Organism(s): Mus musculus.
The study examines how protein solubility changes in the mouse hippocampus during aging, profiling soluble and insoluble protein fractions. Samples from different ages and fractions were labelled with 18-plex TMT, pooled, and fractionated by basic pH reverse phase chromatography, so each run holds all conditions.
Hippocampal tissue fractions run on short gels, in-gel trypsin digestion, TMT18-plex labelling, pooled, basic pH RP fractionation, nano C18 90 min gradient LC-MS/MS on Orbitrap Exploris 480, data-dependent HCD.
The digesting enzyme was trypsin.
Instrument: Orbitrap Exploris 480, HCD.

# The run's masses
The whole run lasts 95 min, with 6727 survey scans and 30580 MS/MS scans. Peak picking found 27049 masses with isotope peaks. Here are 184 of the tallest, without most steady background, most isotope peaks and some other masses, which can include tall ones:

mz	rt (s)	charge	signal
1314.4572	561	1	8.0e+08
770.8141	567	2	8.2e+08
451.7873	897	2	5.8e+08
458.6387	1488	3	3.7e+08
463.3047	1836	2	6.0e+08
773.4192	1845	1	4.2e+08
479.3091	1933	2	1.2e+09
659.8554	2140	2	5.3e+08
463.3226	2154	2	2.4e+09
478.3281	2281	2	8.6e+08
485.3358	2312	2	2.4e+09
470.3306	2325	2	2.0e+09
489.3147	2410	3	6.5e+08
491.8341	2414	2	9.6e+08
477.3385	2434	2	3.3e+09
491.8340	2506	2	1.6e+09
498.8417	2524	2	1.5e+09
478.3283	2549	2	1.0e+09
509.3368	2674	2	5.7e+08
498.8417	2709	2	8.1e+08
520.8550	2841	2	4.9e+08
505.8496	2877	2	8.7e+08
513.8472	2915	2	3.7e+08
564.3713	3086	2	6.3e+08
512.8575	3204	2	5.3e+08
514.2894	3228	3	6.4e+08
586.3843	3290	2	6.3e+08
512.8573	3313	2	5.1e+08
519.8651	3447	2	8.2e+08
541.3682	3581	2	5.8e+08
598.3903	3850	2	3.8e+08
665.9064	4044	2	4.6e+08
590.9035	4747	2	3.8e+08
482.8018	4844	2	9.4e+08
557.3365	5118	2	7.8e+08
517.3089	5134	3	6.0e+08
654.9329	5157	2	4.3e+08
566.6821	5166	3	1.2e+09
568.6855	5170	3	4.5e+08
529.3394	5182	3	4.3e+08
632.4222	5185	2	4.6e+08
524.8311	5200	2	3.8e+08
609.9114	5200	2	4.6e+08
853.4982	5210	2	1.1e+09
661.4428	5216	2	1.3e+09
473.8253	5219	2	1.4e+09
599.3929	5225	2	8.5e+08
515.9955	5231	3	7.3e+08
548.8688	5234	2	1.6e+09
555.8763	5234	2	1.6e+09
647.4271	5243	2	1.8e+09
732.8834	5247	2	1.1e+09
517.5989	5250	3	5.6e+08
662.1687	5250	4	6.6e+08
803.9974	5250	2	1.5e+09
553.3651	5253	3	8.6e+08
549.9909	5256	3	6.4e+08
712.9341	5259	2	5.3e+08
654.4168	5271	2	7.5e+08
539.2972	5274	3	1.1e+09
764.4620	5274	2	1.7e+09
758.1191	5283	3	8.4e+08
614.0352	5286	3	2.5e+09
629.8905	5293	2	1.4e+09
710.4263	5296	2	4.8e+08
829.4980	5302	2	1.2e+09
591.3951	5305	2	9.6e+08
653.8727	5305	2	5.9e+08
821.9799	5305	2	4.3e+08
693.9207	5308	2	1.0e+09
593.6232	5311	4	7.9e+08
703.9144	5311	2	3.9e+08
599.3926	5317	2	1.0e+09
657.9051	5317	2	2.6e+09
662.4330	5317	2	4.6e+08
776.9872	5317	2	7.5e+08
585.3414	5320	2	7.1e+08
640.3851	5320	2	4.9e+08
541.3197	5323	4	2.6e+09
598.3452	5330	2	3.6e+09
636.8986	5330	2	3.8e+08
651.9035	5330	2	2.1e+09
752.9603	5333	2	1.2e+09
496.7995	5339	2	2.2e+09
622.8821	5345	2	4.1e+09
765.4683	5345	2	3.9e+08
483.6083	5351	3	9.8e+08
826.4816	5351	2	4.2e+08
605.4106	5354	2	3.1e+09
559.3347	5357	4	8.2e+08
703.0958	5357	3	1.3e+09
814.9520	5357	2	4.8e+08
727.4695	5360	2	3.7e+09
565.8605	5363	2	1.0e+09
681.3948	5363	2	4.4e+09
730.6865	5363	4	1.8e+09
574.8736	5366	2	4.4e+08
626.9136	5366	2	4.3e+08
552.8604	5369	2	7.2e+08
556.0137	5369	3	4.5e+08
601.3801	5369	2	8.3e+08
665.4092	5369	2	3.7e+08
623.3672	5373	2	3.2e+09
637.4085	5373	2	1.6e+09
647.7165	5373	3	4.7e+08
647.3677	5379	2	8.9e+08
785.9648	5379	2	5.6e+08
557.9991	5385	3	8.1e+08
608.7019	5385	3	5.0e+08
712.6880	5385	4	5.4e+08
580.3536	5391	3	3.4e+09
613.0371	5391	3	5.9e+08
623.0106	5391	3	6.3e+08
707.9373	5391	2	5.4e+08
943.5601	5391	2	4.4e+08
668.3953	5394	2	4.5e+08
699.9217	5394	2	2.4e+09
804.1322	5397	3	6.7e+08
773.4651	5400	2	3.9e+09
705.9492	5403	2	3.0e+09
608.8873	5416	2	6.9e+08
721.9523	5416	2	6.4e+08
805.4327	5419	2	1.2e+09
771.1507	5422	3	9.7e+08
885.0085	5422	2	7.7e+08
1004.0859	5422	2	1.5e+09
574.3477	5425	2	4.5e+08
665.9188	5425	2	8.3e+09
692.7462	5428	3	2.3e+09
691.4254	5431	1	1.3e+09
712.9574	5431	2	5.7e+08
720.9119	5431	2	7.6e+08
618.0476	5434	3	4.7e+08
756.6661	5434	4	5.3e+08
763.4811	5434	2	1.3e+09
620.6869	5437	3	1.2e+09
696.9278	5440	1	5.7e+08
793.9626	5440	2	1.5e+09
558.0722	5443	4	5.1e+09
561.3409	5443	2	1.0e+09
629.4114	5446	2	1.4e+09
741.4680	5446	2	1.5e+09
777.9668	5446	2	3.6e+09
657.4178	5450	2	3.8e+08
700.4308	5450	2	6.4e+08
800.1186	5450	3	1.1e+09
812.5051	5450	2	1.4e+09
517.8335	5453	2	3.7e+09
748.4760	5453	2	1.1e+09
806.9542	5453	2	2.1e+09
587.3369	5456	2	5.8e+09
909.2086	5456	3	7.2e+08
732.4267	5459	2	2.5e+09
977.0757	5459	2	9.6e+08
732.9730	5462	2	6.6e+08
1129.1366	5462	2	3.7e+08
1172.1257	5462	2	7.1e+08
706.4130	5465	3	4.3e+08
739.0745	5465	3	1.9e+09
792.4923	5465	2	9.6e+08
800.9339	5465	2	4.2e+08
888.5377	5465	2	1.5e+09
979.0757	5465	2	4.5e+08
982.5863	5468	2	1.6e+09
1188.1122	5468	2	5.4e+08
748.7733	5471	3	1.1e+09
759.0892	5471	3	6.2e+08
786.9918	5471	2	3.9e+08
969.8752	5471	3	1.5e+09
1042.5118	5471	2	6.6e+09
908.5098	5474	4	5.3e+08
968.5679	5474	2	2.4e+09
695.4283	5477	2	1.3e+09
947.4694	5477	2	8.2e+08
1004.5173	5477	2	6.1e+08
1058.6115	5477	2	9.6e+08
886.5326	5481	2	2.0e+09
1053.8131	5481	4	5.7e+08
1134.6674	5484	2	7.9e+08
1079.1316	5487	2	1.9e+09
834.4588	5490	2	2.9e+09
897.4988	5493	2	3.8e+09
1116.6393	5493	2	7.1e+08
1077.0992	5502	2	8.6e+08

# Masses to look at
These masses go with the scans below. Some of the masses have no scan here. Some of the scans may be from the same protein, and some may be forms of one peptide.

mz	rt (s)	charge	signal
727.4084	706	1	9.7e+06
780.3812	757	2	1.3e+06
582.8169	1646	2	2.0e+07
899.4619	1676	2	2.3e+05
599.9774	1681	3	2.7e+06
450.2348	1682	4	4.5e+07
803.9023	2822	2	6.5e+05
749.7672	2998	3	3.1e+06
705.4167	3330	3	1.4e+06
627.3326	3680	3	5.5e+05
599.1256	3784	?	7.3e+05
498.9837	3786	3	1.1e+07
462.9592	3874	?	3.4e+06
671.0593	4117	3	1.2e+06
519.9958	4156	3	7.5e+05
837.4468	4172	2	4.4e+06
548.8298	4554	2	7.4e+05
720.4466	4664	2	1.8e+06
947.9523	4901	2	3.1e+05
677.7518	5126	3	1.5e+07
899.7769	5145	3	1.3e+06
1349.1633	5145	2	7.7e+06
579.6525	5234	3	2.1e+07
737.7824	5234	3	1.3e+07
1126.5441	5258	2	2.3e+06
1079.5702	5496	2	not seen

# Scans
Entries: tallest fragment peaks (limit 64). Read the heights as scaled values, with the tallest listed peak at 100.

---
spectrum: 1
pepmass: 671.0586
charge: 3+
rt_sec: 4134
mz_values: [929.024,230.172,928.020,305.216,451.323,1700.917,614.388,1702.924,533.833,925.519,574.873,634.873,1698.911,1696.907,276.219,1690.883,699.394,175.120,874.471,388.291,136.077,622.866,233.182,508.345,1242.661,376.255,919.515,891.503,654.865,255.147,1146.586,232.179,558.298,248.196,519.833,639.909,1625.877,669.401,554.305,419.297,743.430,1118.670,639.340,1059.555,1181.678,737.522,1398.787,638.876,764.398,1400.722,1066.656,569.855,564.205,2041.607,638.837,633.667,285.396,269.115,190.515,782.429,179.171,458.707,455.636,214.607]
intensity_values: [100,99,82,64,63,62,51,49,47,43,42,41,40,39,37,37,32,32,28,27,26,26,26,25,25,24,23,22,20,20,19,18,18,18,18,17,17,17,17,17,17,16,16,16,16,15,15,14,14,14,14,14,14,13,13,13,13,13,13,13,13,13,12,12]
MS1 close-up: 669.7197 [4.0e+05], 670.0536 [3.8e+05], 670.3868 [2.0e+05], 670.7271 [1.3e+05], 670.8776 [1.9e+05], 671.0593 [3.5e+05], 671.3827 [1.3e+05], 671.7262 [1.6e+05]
Fragment ions: 451.323 [y1 +K[TMTpro]]; 614.388 [y2 +Y]; 743.430 [y3 +E]; 874.471 [y4 +M]; 1059.555 [y6 +NA]; 1146.586 [y7 +S]; 737.522 [b1 +[TMTpro]-K[TMTpro]]; 1066.656 [b4 +QSN]; 533.833 [b4^2]; 634.873 [b6^2 +AM]; 699.394 [b7^2 +E]; 136.077 [Y immonium]; 305.216 [whole tag]
Peptide call: [TMTpro]-K[TMTpro]QSNAMEYK[TMTpro] (prob. 0.99)
Source protein: Calnexin (Canx, P35564)

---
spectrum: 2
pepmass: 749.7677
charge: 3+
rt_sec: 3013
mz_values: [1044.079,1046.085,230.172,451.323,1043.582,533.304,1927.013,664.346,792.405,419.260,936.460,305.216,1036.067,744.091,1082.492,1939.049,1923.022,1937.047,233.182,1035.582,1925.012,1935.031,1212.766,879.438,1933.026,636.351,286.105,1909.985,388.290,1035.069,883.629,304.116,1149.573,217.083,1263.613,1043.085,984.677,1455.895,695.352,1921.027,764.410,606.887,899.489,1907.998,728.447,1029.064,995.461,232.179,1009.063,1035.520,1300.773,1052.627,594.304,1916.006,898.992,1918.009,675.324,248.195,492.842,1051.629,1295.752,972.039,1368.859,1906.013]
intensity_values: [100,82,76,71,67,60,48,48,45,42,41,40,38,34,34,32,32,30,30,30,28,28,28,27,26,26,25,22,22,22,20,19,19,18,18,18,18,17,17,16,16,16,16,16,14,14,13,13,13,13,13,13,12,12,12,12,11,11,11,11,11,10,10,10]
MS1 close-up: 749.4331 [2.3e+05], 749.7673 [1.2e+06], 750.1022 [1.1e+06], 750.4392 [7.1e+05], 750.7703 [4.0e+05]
Fragment ions: 451.323 [y1 +K[TMTpro]]; 883.629 [y2 +K[TMTpro]]; 984.677 [y3 +T]; 492.842 [y3^2]; 1212.766 [y5 +NN]; 606.887 [y5^2]; 1368.859 [y7 +GV]; 1455.895 [y8 +S]; 728.447 [y8^2]; 419.260 [b1 +[TMTpro]-N]; 533.304 [b2 +N]; 664.346 [b3 +M]; 792.405 [b4 +Q]; 879.438 [b5 +S]; 936.460 [b6 +G]; 1035.520 [b7 +V]; 1149.573 [b8 +N]; 1263.613 [b9 +N]; 898.992 [b11^2 +TK[TMTpro]]; 636.351 [a3]; 764.410 [a4]; 744.091 [precursor-NH3^3]; 305.216 [whole tag]; 899.489 [b11^2 13C]
Peptide call: [TMTpro]-NNMQSGVNNTK[TMTpro]K[TMTpro] (prob. 0.99)
Source protein: NADH dehydrogenase [ubiquinone] iron-sulfur protein 4, mitochondrial (Ndufs4, Q9CXZ1)

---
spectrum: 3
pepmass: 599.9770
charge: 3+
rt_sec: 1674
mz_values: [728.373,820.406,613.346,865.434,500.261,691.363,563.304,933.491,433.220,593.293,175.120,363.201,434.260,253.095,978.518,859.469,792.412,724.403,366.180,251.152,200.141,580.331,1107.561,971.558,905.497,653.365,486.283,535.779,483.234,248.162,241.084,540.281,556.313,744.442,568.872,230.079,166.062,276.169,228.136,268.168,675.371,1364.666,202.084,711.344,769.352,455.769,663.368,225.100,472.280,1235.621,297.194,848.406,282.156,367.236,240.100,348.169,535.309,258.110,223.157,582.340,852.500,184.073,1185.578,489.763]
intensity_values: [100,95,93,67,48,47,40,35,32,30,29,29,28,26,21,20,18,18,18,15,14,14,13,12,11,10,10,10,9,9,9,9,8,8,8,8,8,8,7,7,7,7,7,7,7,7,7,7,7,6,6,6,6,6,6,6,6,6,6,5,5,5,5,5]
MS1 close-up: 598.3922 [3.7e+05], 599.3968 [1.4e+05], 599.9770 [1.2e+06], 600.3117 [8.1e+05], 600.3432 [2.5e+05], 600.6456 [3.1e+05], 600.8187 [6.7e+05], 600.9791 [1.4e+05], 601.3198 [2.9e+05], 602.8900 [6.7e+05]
Fragment ions: 175.120 [y1 +R]; 276.169 [y2 +T]; 363.201 [y3 +S]; 500.261 [y4 +H]; 613.346 [y5 +I]; 728.373 [y6 +D]; 865.434 [y7 +H]; 433.220 [y7^2]; 978.518 [y8 +L]; 489.763 [y8^2]; 1107.561 [y9 +E]; 1235.621 [y10 +Q]; 1364.666 [y11 +E]; 434.260 [b1 +[TMTpro]-E]; 563.304 [b2 +E]; 691.363 [b3 +Q]; 820.406 [b4 +E]; 933.491 [b5 +L]; 535.779 [b6^2 +H]; 1185.578 [b7 +D]; 593.293 [b7^2]; 483.234 [y4-NH3]; 711.344 [y6-NH3]; 848.406 [y7-NH3]; 535.309 [a2]; 663.368 [a3]; 792.412 [a4]; 905.497 [a5]; 223.157 [int LH-CO]; 225.100 [int HS]; 240.100 [int EQ-H2O]; 251.152 [int LH]; 253.095 [int HD]; 258.110 [int EQ]; 366.180 [int LHD]
Peptide call: [TMTpro]-EEQELHDIHSTR (prob. 0.99)
Source protein: Neuronal membrane glycoprotein M6-a (Gpm6a, P35802)

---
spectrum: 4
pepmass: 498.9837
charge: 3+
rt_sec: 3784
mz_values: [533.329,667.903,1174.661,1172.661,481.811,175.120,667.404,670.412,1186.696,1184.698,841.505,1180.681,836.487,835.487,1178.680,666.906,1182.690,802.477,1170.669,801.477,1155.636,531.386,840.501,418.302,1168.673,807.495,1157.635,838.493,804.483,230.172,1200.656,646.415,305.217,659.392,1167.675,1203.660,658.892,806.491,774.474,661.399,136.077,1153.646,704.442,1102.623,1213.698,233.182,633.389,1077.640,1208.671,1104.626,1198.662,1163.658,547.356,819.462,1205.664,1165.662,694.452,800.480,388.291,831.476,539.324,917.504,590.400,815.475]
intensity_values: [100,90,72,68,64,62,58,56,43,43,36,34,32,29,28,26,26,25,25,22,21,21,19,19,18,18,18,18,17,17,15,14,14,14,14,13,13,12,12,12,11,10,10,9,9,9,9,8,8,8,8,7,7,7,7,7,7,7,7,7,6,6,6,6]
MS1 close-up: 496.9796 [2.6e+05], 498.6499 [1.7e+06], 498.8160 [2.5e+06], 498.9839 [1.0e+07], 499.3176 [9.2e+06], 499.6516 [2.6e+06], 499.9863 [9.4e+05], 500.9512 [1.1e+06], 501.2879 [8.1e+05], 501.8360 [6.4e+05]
Fragment ions: 175.120 [y1 +R]; 481.811 [y5^2]; 1077.640 [y6 +D]; 539.324 [y6^2]; 418.302 [b1 +[TMTpro]-L]; 533.329 [b2 +D]; 646.415 [b3 +I]; 774.474 [b4 +Q]; 590.400 [y2-NH3]; 704.442 [y3-NH3]; 305.217 [whole tag]
Peptide call: [TMTpro]-LDIQNK[TMTpro]R (prob. 0.98)
Source protein: Transcriptional regulator protein Pur-beta (Purb, O35295)

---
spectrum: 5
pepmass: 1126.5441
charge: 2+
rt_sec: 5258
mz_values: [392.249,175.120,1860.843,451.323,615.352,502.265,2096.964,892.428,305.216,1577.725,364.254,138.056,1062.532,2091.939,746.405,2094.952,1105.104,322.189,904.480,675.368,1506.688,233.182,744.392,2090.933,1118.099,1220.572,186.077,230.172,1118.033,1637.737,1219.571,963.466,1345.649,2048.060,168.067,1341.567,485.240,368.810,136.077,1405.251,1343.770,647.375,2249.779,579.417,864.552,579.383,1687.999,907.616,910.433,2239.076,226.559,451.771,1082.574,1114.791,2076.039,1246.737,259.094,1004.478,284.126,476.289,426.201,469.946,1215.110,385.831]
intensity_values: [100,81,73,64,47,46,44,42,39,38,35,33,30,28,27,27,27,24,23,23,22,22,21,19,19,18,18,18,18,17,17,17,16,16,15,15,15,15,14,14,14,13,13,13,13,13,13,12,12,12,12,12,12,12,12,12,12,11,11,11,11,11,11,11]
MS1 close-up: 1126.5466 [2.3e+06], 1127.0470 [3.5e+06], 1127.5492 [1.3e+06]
Fragment ions: 175.120 [y1 +R]; 502.265 [y4 +PTE]; 615.352 [y5 +L]; 744.392 [y6 +E]; 1004.478 [y8 +ME]; 1219.571 [y10 +SQ]; 1506.688 [y13 +GTE]; 1577.725 [y14 +A]; 1860.843 [y17 +PGE]; 392.249 [b1 +[TMTpro]-S]; 675.368 [b4 +PGE]; 746.405 [b5 +A]; 904.480 [b7 +GT]; 1637.737 [b13]; 485.240 [y4-NH3]; 364.254 [a1]; 647.375 [a4]; 1118.033 [precursor-NH3^2]; 259.094 [int EE]; 284.126 [int PGE]; 305.216 [whole tag]; 1220.572 [y10 13C]
Peptide call: [TMTpro]-SPGEAGTESQMEELPTER (prob. 0.99)
Source protein: Protein phosphatase 1 regulatory subunit 3F (Ppp1r3f, Q9JIG4)

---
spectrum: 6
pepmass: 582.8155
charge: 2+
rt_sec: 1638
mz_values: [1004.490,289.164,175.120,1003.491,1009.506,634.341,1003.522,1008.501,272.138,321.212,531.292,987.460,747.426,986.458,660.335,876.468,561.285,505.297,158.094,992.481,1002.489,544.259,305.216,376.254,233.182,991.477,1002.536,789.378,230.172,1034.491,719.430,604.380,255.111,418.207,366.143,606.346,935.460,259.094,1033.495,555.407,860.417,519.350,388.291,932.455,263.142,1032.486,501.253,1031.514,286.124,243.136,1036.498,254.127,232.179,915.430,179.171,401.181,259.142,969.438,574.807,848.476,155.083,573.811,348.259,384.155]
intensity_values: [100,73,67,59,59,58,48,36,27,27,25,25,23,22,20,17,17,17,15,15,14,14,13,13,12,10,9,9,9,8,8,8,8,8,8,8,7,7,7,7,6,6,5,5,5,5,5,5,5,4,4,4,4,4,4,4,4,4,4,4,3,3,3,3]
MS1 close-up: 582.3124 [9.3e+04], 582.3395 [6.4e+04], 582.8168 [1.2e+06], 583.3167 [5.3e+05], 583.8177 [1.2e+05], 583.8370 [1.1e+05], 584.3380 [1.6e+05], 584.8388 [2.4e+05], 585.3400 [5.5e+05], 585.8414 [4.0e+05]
Fragment ions: 175.120 [y1 +R]; 289.164 [y2 +N]; 418.207 [y3 +E]; 531.292 [y4 +I]; 660.335 [y5 +E]; 789.378 [y6 +E]; 376.254 [b1 +[TMTpro]-A]; 505.297 [b2 +E]; 634.341 [b3 +E]; 747.426 [b4 +I]; 876.468 [b5 +E]; 158.094 [y1-NH3]; 272.138 [y2-NH3]; 401.181 [y3-NH3]; 348.259 [a1]; 606.346 [a3]; 719.430 [a4]; 848.476 [a5]; 573.811 [precursor-H2O^2]; 305.216 [whole tag]
Peptide call: [TMTpro]-AEEIENR (prob. 0.99)
Source protein: Liprin-alpha-2 (Ppfia2, Q8BSS9)

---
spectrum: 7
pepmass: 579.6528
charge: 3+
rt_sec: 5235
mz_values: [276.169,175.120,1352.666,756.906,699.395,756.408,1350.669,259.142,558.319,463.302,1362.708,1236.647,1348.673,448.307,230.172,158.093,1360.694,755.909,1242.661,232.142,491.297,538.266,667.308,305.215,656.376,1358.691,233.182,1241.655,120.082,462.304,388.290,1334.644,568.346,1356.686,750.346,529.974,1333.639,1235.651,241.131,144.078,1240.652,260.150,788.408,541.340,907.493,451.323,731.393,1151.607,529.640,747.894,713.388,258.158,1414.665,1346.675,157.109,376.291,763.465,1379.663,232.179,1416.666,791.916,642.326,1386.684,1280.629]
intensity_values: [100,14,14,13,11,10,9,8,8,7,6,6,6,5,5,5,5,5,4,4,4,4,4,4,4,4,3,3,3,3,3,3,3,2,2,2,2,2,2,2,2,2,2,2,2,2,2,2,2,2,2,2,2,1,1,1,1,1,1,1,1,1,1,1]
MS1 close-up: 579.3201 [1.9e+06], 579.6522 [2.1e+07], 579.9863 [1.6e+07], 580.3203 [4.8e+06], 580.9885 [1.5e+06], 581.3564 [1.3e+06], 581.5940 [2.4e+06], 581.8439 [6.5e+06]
Fragment ions: 175.120 [y1 +R]; 276.169 [y2 +T]; 538.266 [y4 +FD]; 667.308 [y5 +E]; 491.297 [b1 +[TMTpro]-W]; 462.304 [b2^2 +K[TMTpro]]; 731.393 [b6^2]; 157.109 [y1-H2O]; 158.093 [y1-NH3]; 258.158 [y2-H2O]; 259.142 [y2-NH3]; 750.346 [y6-CH4SO]; 463.302 [a1]; 558.319 [precursor-CH4SO^3]; 120.082 [F immonium]; 305.215 [whole tag]
Peptide call: [TMTpro]-WK[TMTpro]M[Oxidation]EFDTR (prob. 0.99)
Source protein: NADH dehydrogenase [ubiquinone] iron-sulfur protein 4, mitochondrial (Ndufs4, Q9CXZ1)

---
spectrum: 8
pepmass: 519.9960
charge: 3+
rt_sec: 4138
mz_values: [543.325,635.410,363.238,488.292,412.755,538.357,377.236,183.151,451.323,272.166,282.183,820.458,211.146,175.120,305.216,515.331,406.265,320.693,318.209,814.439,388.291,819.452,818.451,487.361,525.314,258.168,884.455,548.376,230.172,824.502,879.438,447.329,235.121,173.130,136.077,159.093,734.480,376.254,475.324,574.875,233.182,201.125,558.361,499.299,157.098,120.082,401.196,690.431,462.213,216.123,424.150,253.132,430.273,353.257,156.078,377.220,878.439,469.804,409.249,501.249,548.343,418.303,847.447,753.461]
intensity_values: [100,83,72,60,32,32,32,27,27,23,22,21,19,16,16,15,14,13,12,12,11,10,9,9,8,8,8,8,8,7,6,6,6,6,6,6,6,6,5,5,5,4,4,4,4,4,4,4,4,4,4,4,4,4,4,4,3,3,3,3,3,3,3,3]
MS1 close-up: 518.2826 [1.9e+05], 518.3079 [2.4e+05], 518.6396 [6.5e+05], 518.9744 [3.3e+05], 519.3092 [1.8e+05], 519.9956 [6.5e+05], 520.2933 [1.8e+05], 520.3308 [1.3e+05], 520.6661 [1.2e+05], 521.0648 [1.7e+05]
Fragment ions: 451.323 [y1 +K[TMTpro]]; 538.357 [y2 +S]; 635.410 [y3 +P]; 318.209 [y3^2]; 734.480 [y4 +V]; 406.265 [b1 +[TMTpro]-T]; 543.325 [b2 +H]; 272.166 [b2^2]; 320.693 [b3^2 +P]; 753.461 [b4 +L]; 377.236 [b4^2]; 824.502 [b5 +A]; 412.755 [b5^2]; 525.314 [b2-H2O]; 515.331 [a2]; 183.151 [int PL-CO]; 211.146 [int PL]; 235.121 [int HP]; 282.183 [int PLA]; 305.216 [whole tag]
Peptide call: [TMTpro]-THPLAVPSK[TMTpro] (prob. 0.99)
Source protein: Methyl-CpG-binding domain protein 1 (Mbd1, Q9Z2E2)

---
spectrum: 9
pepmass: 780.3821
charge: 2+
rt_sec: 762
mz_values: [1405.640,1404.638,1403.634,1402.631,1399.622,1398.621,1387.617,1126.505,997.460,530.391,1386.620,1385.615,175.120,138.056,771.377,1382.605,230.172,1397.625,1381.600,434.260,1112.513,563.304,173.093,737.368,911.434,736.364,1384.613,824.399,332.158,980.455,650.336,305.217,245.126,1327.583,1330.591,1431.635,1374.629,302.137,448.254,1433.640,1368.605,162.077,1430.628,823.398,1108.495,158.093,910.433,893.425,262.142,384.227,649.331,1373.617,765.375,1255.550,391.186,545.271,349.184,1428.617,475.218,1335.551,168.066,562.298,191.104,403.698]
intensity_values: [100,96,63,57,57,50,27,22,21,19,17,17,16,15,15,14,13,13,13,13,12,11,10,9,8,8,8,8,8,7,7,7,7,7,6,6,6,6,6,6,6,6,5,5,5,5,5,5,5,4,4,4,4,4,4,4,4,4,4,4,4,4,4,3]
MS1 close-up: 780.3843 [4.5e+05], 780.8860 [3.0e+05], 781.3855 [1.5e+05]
Fragment ions: 175.120 [y1 +R]; 349.184 [y3 +SS]; 448.254 [y4 +V]; 562.298 [y5 +N]; 649.331 [y6 +S]; 736.364 [y7 +S]; 823.398 [y8 +S]; 910.433 [y9 +S]; 997.460 [y10 +S]; 1126.505 [y11 +E]; 434.260 [b1 +[TMTpro]-E]; 563.304 [b2 +E]; 650.336 [b3 +S]; 737.368 [b4 +S]; 824.399 [b5 +S]; 911.434 [b6 +S]; 1112.513 [b8 +SN]; 158.093 [y1-NH3]; 245.126 [y2-NH3]; 332.158 [y3-NH3]; 545.271 [y5-NH3]; 1108.495 [y11-H2O]; 893.425 [b6-H2O]; 980.455 [b7-H2O]; 771.377 [precursor-H2O^2]; 305.217 [whole tag]
Peptide call: [TMTpro]-EESSSSSNVSSR (prob. 0.99)
Source protein: Transcription elongation factor A protein 1 (Tcea1, P10711)

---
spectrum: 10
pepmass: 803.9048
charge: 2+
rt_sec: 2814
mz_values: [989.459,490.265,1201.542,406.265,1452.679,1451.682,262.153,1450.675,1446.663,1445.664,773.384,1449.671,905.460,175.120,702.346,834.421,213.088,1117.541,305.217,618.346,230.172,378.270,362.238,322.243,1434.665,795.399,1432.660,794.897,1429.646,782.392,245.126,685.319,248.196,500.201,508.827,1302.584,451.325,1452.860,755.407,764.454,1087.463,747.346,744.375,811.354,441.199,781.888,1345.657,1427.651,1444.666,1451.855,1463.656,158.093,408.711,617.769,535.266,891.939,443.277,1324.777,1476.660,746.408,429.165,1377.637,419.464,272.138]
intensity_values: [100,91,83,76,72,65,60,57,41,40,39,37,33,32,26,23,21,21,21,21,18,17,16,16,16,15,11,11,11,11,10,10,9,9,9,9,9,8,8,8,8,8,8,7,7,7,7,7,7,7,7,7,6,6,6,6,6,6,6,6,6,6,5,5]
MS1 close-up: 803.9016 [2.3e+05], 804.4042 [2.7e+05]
Fragment ions: 175.120 [y1 +R]; 262.153 [y2 +S]; 490.265 [y4 +VE]; 702.346 [y6 +PD]; 773.384 [y7 +A]; 989.459 [y9 +SE]; 1201.542 [y11 +PD]; 406.265 [b1 +[TMTpro]-T]; 618.346 [b3 +PD]; 834.421 [b5 +SE]; 905.460 [b6 +A]; 1117.541 [b8 +PD]; 1345.657 [b10 +VE]; 158.093 [y1-NH3]; 245.126 [y2-NH3]; 685.319 [y6-NH3]; 1087.463 [y10-NH3]; 378.270 [a1]; 794.897 [precursor-H2O^2]; 213.088 [int PD]; 429.165 [int PDSE]; 441.199 [int PDVE]; 500.201 [int PDSEA]; 305.217 [whole tag]; 795.399 [precursor-H2O^2 13C]
Peptide call: [TMTpro]-TPDSEAPDVESR (prob. 0.99)
Source protein: Protein phosphatase 1 regulatory subunit 21 (Ppp1r21, Q3TDD9)

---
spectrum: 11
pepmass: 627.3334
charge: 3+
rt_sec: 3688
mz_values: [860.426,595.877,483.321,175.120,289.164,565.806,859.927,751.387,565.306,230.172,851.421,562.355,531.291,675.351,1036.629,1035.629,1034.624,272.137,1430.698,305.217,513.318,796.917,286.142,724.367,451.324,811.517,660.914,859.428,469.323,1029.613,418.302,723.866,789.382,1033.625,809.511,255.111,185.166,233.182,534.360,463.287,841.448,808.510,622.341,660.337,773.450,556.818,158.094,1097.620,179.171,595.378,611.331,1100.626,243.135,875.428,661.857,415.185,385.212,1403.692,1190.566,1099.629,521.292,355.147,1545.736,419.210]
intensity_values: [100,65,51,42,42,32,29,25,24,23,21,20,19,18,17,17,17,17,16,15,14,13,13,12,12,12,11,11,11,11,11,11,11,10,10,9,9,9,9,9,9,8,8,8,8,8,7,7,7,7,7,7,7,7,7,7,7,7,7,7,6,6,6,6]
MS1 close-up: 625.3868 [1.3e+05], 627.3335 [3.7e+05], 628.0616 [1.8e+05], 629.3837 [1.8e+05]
Compared with scan 6, the neutral mass is about 715.36 Da heavier. Shared peaks include that scan's y1, y2, y4, y5 and y6.
Fragment ions: 175.120 [y1 +R]; 289.164 [y2 +N]; 531.291 [y4 +IE]; 660.337 [y5 +E]; 789.382 [y6 +E]; 860.426 [y7 +A]; 565.306 [y9^2 +LR]; 723.866 [y12^2 +STE]; 521.292 [b2 +[TMTpro]-ES]; 622.341 [b3 +T]; 751.387 [b4 +E]; 675.351 [b9^2]; 158.094 [y1-NH3]; 272.137 [y2-NH3]; 305.217 [whole tag]; 565.806 [y9^2 13C]; 724.367 [y12^2 13C]
Peptide call: [TMTpro]-ESTELRAEEIENR (prob. 0.99)
Source protein: Liprin-alpha-2 (Ppfia2, Q8BSS9)

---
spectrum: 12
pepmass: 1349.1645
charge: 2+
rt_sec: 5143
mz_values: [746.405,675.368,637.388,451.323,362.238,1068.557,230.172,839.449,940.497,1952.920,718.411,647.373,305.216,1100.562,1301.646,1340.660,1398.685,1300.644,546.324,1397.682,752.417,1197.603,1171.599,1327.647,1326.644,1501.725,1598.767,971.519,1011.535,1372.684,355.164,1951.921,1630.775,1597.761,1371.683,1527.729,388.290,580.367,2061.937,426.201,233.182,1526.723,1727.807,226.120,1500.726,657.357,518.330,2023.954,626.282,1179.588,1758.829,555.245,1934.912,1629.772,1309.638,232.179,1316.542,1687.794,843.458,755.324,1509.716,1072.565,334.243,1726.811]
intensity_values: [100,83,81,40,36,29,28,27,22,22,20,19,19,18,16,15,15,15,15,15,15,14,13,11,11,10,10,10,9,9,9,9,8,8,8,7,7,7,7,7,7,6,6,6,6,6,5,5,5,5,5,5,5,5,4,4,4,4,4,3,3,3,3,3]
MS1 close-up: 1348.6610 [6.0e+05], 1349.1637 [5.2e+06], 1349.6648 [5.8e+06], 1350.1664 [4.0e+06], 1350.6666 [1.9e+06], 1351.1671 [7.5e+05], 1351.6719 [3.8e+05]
Fragment ions: 451.323 [y1 +K[TMTpro]]; 580.367 [y2 +E]; 637.388 [y3 +G]; 752.417 [y4 +D]; 839.449 [y5 +S]; 940.497 [y6 +T]; 1011.535 [y7 +A]; 1068.557 [y8 +G]; 1197.603 [y9 +E]; 1326.644 [y10 +E]; 1397.682 [y11 +A]; 1526.723 [y12 +E]; 1597.761 [y13 +A]; 1726.811 [y14 +E]; 1951.921 [y16 +PQ]; 362.238 [b1 +[TMTpro]-G]; 546.324 [b3 +PS]; 675.368 [b4 +E]; 746.405 [b5 +A]; 843.458 [b6 +P]; 971.519 [b7 +Q]; 1100.562 [b8 +E]; 1171.599 [b9 +A]; 1300.644 [b10 +E]; 1371.683 [b11 +A]; 1500.726 [b12 +E]; 1629.772 [b13 +E]; 1179.588 [y9-H2O]; 657.357 [b4-H2O]; 334.243 [a1]; 518.330 [a3]; 647.373 [a4]; 718.411 [a5]; 1072.565 [a8]; 1340.660 [precursor-NH3^2]; 226.120 [int PQ]; 355.164 [int PQE]; 426.201 [int EAPQ]; 555.245 [int PQEAE]; 626.282 [int PQEAEA]; 305.216 [whole tag]; 1301.646 [b10 13C]; 1327.647 [y10 13C]; 1372.684 [b11 13C]; 1398.685 [y11 13C]; 1501.725 [b12 13C]; 1527.729 [y12 13C]; 1598.767 [y13 13C]; 1630.775 [b13 13C]
Peptide call: [TMTpro]-GPSEAPQEAEAEEGATSDGEK[TMTpro] (prob. 0.99)
Source protein: A-kinase anchor protein 12 (Akap12, Q9WTQ5)

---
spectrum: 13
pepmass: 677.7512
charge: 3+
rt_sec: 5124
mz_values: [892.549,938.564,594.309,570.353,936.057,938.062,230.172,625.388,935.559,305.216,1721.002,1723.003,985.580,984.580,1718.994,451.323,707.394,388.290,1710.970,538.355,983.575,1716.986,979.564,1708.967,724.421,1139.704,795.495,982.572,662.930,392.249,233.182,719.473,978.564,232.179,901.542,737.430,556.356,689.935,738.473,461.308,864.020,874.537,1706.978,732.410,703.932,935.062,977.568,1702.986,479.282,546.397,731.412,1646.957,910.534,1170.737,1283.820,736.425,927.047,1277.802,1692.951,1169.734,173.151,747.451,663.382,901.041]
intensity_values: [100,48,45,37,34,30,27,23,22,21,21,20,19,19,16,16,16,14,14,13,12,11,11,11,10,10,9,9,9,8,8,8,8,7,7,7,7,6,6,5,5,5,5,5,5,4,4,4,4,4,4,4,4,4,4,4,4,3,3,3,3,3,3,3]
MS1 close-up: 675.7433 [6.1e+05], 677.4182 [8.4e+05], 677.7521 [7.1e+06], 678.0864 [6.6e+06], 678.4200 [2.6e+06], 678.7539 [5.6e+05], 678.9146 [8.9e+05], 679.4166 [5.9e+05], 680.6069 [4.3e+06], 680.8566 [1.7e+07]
Fragment ions: 451.323 [y1 +K[TMTpro]]; 538.355 [y2 +S]; 625.388 [y3 +S]; 738.473 [y4 +L]; 795.495 [y5 +G]; 892.549 [y6 +P]; 662.930 [y7^2 +K[TMTpro]]; 719.473 [y8^2 +I]; 392.249 [b1 +[TMTpro]-S]; 479.282 [b2 +S]; 594.309 [b3 +D]; 707.394 [b4 +I]; 1139.704 [b5 +K[TMTpro]]; 570.353 [b5^2]; 703.932 [b8^2 +PGL]; 747.451 [b9^2 +S]; 874.537 [y6-H2O]; 305.216 [whole tag]
Peptide call: [TMTpro]-SSDIK[TMTpro]PGLSSK[TMTpro] (prob. 0.99)
Source protein: FMR1-interacting protein NUFIP2 (Nufip2, Q5F2E7)

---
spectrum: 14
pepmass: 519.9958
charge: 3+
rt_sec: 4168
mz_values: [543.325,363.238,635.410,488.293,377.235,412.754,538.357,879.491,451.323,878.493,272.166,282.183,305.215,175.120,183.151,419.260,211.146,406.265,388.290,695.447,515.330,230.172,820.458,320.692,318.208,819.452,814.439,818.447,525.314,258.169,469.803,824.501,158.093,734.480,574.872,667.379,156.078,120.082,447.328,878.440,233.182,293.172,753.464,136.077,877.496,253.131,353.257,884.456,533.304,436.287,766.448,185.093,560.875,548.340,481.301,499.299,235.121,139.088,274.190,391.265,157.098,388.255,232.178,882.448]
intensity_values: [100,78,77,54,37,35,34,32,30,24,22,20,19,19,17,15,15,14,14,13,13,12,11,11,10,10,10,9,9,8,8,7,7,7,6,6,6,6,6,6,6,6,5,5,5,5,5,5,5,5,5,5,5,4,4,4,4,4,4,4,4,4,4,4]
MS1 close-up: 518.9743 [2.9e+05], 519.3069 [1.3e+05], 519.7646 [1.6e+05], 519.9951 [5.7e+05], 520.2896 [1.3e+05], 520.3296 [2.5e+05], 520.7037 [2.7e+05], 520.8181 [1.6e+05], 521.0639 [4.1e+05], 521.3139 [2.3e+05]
The same precursor as scan 8. The peaks in common include scan 8's b4^2, b5, b5^2, y1, y2, y3, y3^2 and y4.
Fragment ions: 451.323 [y1 +K[TMTpro]]; 538.357 [y2 +S]; 635.410 [y3 +P]; 318.208 [y3^2]; 734.480 [y4 +V]; 406.265 [b1 +[TMTpro]-T]; 543.325 [b2 +H]; 272.166 [b2^2]; 320.692 [b3^2 +P]; 753.464 [b4 +L]; 377.235 [b4^2]; 824.501 [b5 +A]; 412.754 [b5^2]; 525.314 [b2-H2O]; 515.330 [a2]; 157.098 [int PS-CO]; 183.151 [int PL-CO]; 185.093 [int PS]; 211.146 [int PL]; 235.121 [int HP]; 282.183 [int PLA]; 305.215 [whole tag]
Peptide call: [TMTpro]-THPLAVPSK[TMTpro] (prob. 0.99)
Source protein: Methyl-CpG-binding domain protein 1 (Mbd1, Q9Z2E2)

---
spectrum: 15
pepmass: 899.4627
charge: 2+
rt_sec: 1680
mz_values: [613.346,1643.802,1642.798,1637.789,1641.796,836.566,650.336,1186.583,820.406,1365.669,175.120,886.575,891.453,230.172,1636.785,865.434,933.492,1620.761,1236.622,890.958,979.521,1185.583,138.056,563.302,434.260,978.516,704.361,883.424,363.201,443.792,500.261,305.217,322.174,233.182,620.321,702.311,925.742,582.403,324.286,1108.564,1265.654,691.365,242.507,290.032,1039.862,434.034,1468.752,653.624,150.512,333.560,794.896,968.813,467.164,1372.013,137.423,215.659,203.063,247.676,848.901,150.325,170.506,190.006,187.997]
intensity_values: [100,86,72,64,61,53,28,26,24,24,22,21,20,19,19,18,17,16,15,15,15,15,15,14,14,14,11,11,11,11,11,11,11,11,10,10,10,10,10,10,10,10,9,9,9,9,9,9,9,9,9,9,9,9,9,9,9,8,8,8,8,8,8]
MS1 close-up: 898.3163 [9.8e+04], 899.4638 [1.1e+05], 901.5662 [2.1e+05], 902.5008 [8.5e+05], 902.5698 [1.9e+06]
Same neutral mass as scan 3, in a different charge state and at about the same time. The peaks in common include scan 3's b5, b7, y1, y3, y4, y5, y7 and y8.
Fragment ions: 175.120 [y1 +R]; 363.201 [y3 +ST]; 500.261 [y4 +H]; 613.346 [y5 +I]; 865.434 [y7 +HD]; 978.516 [y8 +L]; 434.260 [b1 +[TMTpro]-E]; 563.302 [b2 +E]; 691.365 [b3 +Q]; 820.406 [b4 +E]; 933.492 [b5 +L]; 1185.583 [b7 +HD]; 305.217 [whole tag]; 979.521 [y8 13C]
Peptide call: [TMTpro]-EEQELHDIHSTR (prob. 0.99)
Source protein: Neuronal membrane glycoprotein M6-a (Gpm6a, P35802)

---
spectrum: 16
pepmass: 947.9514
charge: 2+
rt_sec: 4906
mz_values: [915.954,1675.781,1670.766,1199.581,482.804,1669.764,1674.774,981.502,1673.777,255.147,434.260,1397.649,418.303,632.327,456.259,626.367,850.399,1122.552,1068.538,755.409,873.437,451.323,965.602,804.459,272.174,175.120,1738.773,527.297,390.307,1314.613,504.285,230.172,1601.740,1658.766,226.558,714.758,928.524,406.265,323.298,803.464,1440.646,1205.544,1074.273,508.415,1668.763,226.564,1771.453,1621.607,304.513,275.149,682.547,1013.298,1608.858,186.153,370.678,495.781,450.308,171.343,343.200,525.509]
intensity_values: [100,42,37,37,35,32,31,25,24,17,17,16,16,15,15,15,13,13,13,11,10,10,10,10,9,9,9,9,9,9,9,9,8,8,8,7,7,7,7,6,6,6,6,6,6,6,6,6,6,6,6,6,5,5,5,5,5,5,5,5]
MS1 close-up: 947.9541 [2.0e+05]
Fragment ions: 175.120 [y1 +R]; 272.174 [y2 +P]; 456.259 [y4 +PS]; 527.297 [y5 +A]; 626.367 [y6 +V]; 755.409 [y7 +E]; 981.502 [y9 +PE]; 1068.538 [y10 +S]; 1199.581 [y11 +M]; 1314.613 [y12 +D]; 434.260 [b1 +[TMTpro]-E]; 255.147 [y2-NH3]; 1397.649 [y13-CH4SO]; 632.327 [b3-CH4SO]; 850.399 [b5-CH4SO]; 1205.544 [b8-CH4SO]; 406.265 [a1]; 915.954 [precursor-CH4SO^2]
Peptide call: [TMTpro]-EM[Oxidation]DMSPEEVAPSPR (prob. 0.99)
Source protein: E3 ubiquitin-protein ligase TRIM32 (Trim32, Q8CH72)

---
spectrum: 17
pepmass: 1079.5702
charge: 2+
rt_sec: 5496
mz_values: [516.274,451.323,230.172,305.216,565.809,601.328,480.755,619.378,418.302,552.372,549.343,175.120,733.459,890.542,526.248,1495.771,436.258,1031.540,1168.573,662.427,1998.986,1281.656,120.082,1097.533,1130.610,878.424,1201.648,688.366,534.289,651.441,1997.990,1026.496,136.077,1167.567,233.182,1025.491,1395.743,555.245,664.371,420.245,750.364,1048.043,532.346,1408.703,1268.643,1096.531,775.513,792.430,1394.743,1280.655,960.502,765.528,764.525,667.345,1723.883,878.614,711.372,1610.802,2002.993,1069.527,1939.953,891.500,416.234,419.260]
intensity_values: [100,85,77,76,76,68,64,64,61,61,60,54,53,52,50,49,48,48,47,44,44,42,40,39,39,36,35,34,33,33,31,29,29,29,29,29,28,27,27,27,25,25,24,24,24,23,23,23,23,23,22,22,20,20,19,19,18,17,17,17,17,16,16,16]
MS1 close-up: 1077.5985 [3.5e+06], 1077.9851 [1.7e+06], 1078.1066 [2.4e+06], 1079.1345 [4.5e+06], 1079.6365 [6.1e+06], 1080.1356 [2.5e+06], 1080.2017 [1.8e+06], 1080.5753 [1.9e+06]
Fragment ions: 175.120 [y1 +R]; 688.366 [y6]; 436.258 [b1 +[TMTpro]-M]; 549.343 [b2 +I]; 664.371 [b3 +D]; 792.430 [b4 +Q]; 891.500 [b5 +V]; 120.082 [F immonium]; 305.216 [whole tag]
Peptide call: [TMTpro]-MIDQVFGVFESPELSR (prob. 0.99)
Source protein: Centrosomal protein of 170 kDa protein B (Cep170b, Q80U49)

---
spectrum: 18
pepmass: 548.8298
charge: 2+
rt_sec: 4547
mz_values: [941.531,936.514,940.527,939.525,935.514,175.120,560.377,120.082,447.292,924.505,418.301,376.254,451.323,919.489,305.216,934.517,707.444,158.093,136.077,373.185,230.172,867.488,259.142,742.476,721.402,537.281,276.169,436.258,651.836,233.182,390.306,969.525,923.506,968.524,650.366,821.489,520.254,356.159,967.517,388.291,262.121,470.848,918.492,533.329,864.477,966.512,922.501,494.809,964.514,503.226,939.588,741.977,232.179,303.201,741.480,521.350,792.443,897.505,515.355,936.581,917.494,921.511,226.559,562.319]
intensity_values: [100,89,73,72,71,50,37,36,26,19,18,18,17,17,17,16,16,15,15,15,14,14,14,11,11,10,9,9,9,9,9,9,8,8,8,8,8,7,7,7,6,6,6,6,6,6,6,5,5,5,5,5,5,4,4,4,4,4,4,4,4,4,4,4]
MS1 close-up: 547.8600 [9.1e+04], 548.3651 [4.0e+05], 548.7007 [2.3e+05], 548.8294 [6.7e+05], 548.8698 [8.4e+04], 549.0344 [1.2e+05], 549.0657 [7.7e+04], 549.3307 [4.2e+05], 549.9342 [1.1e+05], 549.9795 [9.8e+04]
Fragment ions: 175.120 [y1 +R]; 276.169 [y2 +T]; 537.281 [y4 +FN]; 650.366 [y5 +L]; 721.402 [y6 +A]; 376.254 [b1 +[TMTpro]-A]; 447.292 [b2 +A]; 560.377 [b3 +L]; 707.444 [b4 +F]; 821.489 [b5 +N]; 158.093 [y1-NH3]; 259.142 [y2-NH3]; 373.185 [y3-NH3]; 520.254 [y4-NH3]; 120.082 [F immonium]; 305.216 [whole tag]
Peptide call: [TMTpro]-AALFNTR (prob. 0.99)
Source protein: Exosome complex exonuclease RRP42 (Exosc7, Q9D0M0)

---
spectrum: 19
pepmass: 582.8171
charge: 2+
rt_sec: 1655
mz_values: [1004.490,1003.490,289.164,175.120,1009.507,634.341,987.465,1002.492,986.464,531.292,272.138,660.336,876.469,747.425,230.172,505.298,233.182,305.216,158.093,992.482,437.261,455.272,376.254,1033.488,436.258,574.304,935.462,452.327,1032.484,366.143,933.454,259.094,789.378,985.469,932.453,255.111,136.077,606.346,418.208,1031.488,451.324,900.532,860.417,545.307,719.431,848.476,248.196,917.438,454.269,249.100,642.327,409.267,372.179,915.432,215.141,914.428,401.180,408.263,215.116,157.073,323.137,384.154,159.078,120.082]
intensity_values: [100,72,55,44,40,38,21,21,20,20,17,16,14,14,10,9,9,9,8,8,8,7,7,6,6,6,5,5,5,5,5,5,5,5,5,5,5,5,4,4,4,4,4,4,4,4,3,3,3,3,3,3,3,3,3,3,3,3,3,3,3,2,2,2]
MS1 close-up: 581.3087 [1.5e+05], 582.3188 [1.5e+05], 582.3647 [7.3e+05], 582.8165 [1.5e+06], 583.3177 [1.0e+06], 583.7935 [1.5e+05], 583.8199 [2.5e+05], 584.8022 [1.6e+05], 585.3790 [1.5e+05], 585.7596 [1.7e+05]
Same precursor as scan 6 and at about the same time. Recurring here: scan 6's b4, b5, y1, y2, y3, y4, y5 and y6.
Fragment ions: 175.120 [y1 +R]; 289.164 [y2 +N]; 418.208 [y3 +E]; 531.292 [y4 +I]; 660.336 [y5 +E]; 789.378 [y6 +E]; 376.254 [b1 +[TMTpro]-A]; 505.298 [b2 +E]; 634.341 [b3 +E]; 747.425 [b4 +I]; 876.469 [b5 +E]; 158.093 [y1-NH3]; 272.138 [y2-NH3]; 401.180 [y3-NH3]; 642.327 [y5-H2O]; 606.346 [a3]; 719.431 [a4]; 848.476 [a5]; 574.304 [precursor-NH3^2]; 372.179 [int EEI]; 305.216 [whole tag]
Peptide call: [TMTpro]-AEEIENR (prob. 0.99)
Source protein: Liprin-alpha-2 (Ppfia2, Q8BSS9)

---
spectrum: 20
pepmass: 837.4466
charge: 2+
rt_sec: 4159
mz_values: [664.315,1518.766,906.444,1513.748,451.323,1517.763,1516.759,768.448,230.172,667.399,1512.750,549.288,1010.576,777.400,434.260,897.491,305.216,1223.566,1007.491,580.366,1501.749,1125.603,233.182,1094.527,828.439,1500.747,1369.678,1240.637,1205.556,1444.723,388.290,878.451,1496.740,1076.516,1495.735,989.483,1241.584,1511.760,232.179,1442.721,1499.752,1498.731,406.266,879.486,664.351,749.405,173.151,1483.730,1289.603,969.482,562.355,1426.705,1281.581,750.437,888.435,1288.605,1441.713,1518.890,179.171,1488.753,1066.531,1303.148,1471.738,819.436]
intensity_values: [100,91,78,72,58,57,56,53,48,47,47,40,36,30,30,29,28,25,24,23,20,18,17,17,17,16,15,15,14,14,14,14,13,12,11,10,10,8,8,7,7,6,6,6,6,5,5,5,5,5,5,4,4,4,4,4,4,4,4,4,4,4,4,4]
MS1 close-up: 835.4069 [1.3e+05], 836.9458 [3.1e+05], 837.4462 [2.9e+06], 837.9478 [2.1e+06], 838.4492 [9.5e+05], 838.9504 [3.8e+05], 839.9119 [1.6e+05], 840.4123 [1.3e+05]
Fragment ions: 451.323 [y1 +K[TMTpro]]; 580.366 [y2 +E]; 667.399 [y3 +S]; 768.448 [y4 +T]; 897.491 [y5 +E]; 1010.576 [y6 +L]; 1125.603 [y7 +D]; 1240.637 [y8 +D]; 434.260 [b1 +[TMTpro]-E]; 549.288 [b2 +D]; 664.315 [b3 +D]; 777.400 [b4 +L]; 906.444 [b5 +E]; 1007.491 [b6 +T]; 1094.527 [b7 +S]; 1223.566 [b8 +E]; 562.355 [y2-H2O]; 750.437 [y4-H2O]; 879.486 [y5-H2O]; 888.435 [b5-H2O]; 989.483 [b6-H2O]; 1076.516 [b7-H2O]; 1205.556 [b8-H2O]; 406.266 [a1]; 749.405 [a4]; 878.451 [a5]; 1066.531 [a7]; 828.439 [precursor-H2O^2]; 305.216 [whole tag]
Peptide call: [TMTpro]-EDDLETSEK[TMTpro] (prob. 0.99)
Source protein: A-kinase anchor protein 12 (Akap12, Q9WTQ5)

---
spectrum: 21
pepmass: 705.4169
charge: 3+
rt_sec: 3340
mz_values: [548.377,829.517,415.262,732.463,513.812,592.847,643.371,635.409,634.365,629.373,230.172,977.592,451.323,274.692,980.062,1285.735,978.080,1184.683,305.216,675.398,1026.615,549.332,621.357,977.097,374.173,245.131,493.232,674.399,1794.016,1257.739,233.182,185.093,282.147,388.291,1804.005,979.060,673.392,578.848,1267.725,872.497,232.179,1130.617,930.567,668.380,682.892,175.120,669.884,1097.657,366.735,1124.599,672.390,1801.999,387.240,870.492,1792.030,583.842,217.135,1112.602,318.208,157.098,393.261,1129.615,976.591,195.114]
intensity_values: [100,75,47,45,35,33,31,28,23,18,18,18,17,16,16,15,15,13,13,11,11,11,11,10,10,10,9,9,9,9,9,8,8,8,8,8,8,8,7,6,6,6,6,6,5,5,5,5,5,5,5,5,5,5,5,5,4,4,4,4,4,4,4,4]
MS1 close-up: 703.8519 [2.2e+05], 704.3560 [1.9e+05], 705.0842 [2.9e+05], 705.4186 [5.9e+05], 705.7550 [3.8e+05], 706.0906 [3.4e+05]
Fragment ions: 451.323 [y1 +K[TMTpro]]; 548.377 [y2 +P]; 274.692 [y2^2]; 635.409 [y3 +S]; 318.208 [y3^2]; 732.463 [y4 +P]; 366.735 [y4^2]; 829.517 [y5 +P]; 415.262 [y5^2]; 930.567 [y6 +T]; 1026.615 [b4]; 513.812 [b4^2]; 1097.657 [b5 +A]; 549.332 [b5^2]; 1184.683 [b6 +S]; 592.847 [b6^2]; 1285.735 [b7 +T]; 643.371 [b7^2]; 583.842 [b6-H2O^2]; 1267.725 [b7-H2O]; 634.365 [b7-H2O^2]; 682.892 [b8-H2O^2]; 1257.739 [a7]; 157.098 [int PS-CO]; 185.093 [int PS]; 195.114 [int PP]; 282.147 [int PPS]; 305.216 [whole tag]
Peptide call: [TMTpro]-SK[TMTpro]SDASTPPSPK[TMTpro] (prob. 0.99)
Source protein: Calnexin (Canx, P35564)

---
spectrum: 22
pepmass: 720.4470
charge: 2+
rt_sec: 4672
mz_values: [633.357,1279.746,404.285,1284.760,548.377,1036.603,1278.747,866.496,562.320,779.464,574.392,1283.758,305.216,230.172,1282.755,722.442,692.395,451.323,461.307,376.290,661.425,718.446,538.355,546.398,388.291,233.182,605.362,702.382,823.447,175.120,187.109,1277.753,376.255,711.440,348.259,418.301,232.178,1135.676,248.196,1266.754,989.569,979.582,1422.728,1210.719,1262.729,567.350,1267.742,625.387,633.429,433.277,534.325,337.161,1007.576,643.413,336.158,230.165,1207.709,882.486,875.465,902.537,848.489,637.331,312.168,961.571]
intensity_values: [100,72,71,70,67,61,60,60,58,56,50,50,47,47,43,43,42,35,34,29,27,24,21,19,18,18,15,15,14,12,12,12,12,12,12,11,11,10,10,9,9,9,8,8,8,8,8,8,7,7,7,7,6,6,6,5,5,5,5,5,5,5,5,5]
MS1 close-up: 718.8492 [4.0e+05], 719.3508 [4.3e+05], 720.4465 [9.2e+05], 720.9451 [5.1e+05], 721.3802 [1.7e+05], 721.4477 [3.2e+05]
Fragment ions: 451.323 [y1 +K[TMTpro]]; 538.355 [y2 +S]; 625.387 [y3 +S]; 722.442 [y4 +P]; 779.464 [y5 +G]; 866.496 [y6 +S]; 979.582 [y7 +L]; 1036.603 [y8 +G]; 404.285 [b1 +[TMTpro]-V]; 461.307 [b2 +G]; 574.392 [b3 +L]; 661.425 [b4 +S]; 718.446 [b5 +G]; 902.537 [b7 +PS]; 989.569 [b8 +S]; 848.489 [y6-H2O]; 961.571 [y7-H2O]; 643.413 [b4-H2O]; 376.290 [a1]; 546.398 [a3]; 633.429 [a4]; 711.440 [precursor-H2O^2]; 305.216 [whole tag]
Peptide call: [TMTpro]-VGLSGPSSK[TMTpro] (prob. 0.99)
Source protein: Host cell factor 1 (Hcfc1, Q61191)

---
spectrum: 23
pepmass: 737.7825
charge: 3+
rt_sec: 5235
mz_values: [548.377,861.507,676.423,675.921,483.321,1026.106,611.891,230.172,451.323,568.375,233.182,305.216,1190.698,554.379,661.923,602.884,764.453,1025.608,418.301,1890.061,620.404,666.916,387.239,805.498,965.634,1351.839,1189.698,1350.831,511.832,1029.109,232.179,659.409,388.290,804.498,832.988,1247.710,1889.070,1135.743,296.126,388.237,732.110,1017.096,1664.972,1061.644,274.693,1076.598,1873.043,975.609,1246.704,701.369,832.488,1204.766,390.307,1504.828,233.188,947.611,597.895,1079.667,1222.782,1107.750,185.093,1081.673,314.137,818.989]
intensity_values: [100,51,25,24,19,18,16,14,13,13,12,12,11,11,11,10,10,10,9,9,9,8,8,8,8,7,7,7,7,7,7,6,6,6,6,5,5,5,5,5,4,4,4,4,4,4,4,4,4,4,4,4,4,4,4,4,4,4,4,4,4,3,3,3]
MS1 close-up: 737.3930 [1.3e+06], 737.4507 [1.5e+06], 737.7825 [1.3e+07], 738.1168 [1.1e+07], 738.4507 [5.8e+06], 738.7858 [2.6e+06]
Fragment ions: 451.323 [y1 +K[TMTpro]]; 548.377 [y2 +P]; 274.693 [y2^2]; 764.453 [y4 +SE]; 861.507 [y5 +P]; 1076.598 [y7 +SQ]; 1246.704 [y9 +GL]; 418.301 [b1 +[TMTpro]-L]; 965.634 [b3 +K[TMTpro]D]; 483.321 [b3^2]; 511.832 [b4^2 +G]; 1135.743 [b5 +L]; 568.375 [b5^2]; 1222.782 [b6 +S]; 611.891 [b6^2]; 1350.831 [b7 +Q]; 675.921 [b7^2]; 832.488 [b10^2 +PSE]; 659.409 [y3-H2O]; 1204.766 [b6-H2O]; 602.884 [b6-H2O^2]; 666.916 [b7-H2O^2]; 390.307 [a1]; 1107.750 [a5]; 732.110 [precursor-NH3^3]; 185.093 [int PS]; 296.126 [int PSE-H2O]; 314.137 [int PSE]; 305.216 [whole tag]; 676.423 [b7^2 13C]; 832.988 [b10^2 13C]; 1247.710 [y9 13C]; 1351.839 [b7 13C]
Peptide call: [TMTpro]-LK[TMTpro]DGLSQPSEPK[TMTpro] (prob. 0.99)
Source protein: Nucleolar RNA helicase 2 (Ddx21, Q9JIK5)

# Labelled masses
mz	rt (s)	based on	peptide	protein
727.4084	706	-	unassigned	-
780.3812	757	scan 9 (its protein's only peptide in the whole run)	[TMTpro]-EESSSSSNVSSR	Tcea1 (rests on one peptide)
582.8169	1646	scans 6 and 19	[TMTpro]-AEEIENR	Ppfia2
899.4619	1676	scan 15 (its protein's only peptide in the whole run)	[TMTpro]-EEQELHDIHSTR	Gpm6a (rests on one peptide)
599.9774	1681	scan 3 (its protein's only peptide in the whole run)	[TMTpro]-EEQELHDIHSTR	Gpm6a (rests on one peptide)
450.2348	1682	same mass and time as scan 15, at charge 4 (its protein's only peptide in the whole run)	[TMTpro]-EEQELHDIHSTR	Gpm6a (rests on one peptide)
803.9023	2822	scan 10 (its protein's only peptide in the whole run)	[TMTpro]-TPDSEAPDVESR	Ppp1r21 (rests on one peptide)
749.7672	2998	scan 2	[TMTpro]-NNMQSGVNNTK[TMTpro]K[TMTpro]	Ndufs4
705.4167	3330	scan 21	[TMTpro]-SK[TMTpro]SDASTPPSPK[TMTpro]	Canx
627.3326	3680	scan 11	[TMTpro]-ESTELRAEEIENR	Ppfia2
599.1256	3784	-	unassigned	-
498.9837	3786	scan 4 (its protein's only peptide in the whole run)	[TMTpro]-LDIQNK[TMTpro]R	Purb (rests on one peptide)
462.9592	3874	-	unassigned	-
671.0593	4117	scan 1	[TMTpro]-K[TMTpro]QSNAMEYK[TMTpro]	Canx
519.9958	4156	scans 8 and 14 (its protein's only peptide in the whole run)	[TMTpro]-THPLAVPSK[TMTpro]	Mbd1 (rests on one peptide)
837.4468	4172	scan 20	[TMTpro]-EDDLETSEK[TMTpro]	Akap12
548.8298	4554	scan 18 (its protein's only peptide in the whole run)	[TMTpro]-AALFNTR	Exosc7 (rests on one peptide)
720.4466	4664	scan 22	[TMTpro]-VGLSGPSSK[TMTpro]	Hcfc1
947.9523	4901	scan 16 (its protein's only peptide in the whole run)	[TMTpro]-EM[Oxidation]DMSPEEVAPSPR	Trim32 (rests on one peptide)
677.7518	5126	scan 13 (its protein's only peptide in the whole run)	[TMTpro]-SSDIK[TMTpro]PGLSSK[TMTpro]	Nufip2 (rests on one peptide)
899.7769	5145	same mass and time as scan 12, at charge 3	[TMTpro]-GPSEAPQEAEAEEGATSDGEK[TMTpro]	Akap12
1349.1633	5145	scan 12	[TMTpro]-GPSEAPQEAEAEEGATSDGEK[TMTpro]	Akap12
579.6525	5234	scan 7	[TMTpro]-WK[TMTpro]M[Oxidation]EFDTR	Ndufs4
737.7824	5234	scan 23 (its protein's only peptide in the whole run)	[TMTpro]-LK[TMTpro]DGLSQPSEPK[TMTpro]	Ddx21 (rests on one peptide)
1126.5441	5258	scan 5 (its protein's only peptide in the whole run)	[TMTpro]-SPGEAGTESQMEELPTER	Ppp1r3f (rests on one peptide)
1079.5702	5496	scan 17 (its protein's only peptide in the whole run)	[TMTpro]-MIDQVFGVFESPELSR	Cep170b (rests on one peptide)

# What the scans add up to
- Scans 1 and 21: 2 peptides of Calnexin (Canx, P35564). These scans cover residues 47-58 and 508-516 of its 591 residues.
- Scans 2 and 7: 2 peptides of NADH dehydrogenase [ubiquinone] iron-sulfur protein 4, mitochondrial (Ndufs4, Q9CXZ1). These scans cover residues 85-104 of its 175 residues.
- Scans 6, 11 and 19: 2 peptides of Liprin-alpha-2 (Ppfia2, Q8BSS9). These scans cover residues 672-684 of its 1257 residues.
- Scans 12 and 20: 2 peptides of A-kinase anchor protein 12 (Akap12, Q9WTQ5). These scans cover residues 305-313 and 568-588 of its 1684 residues.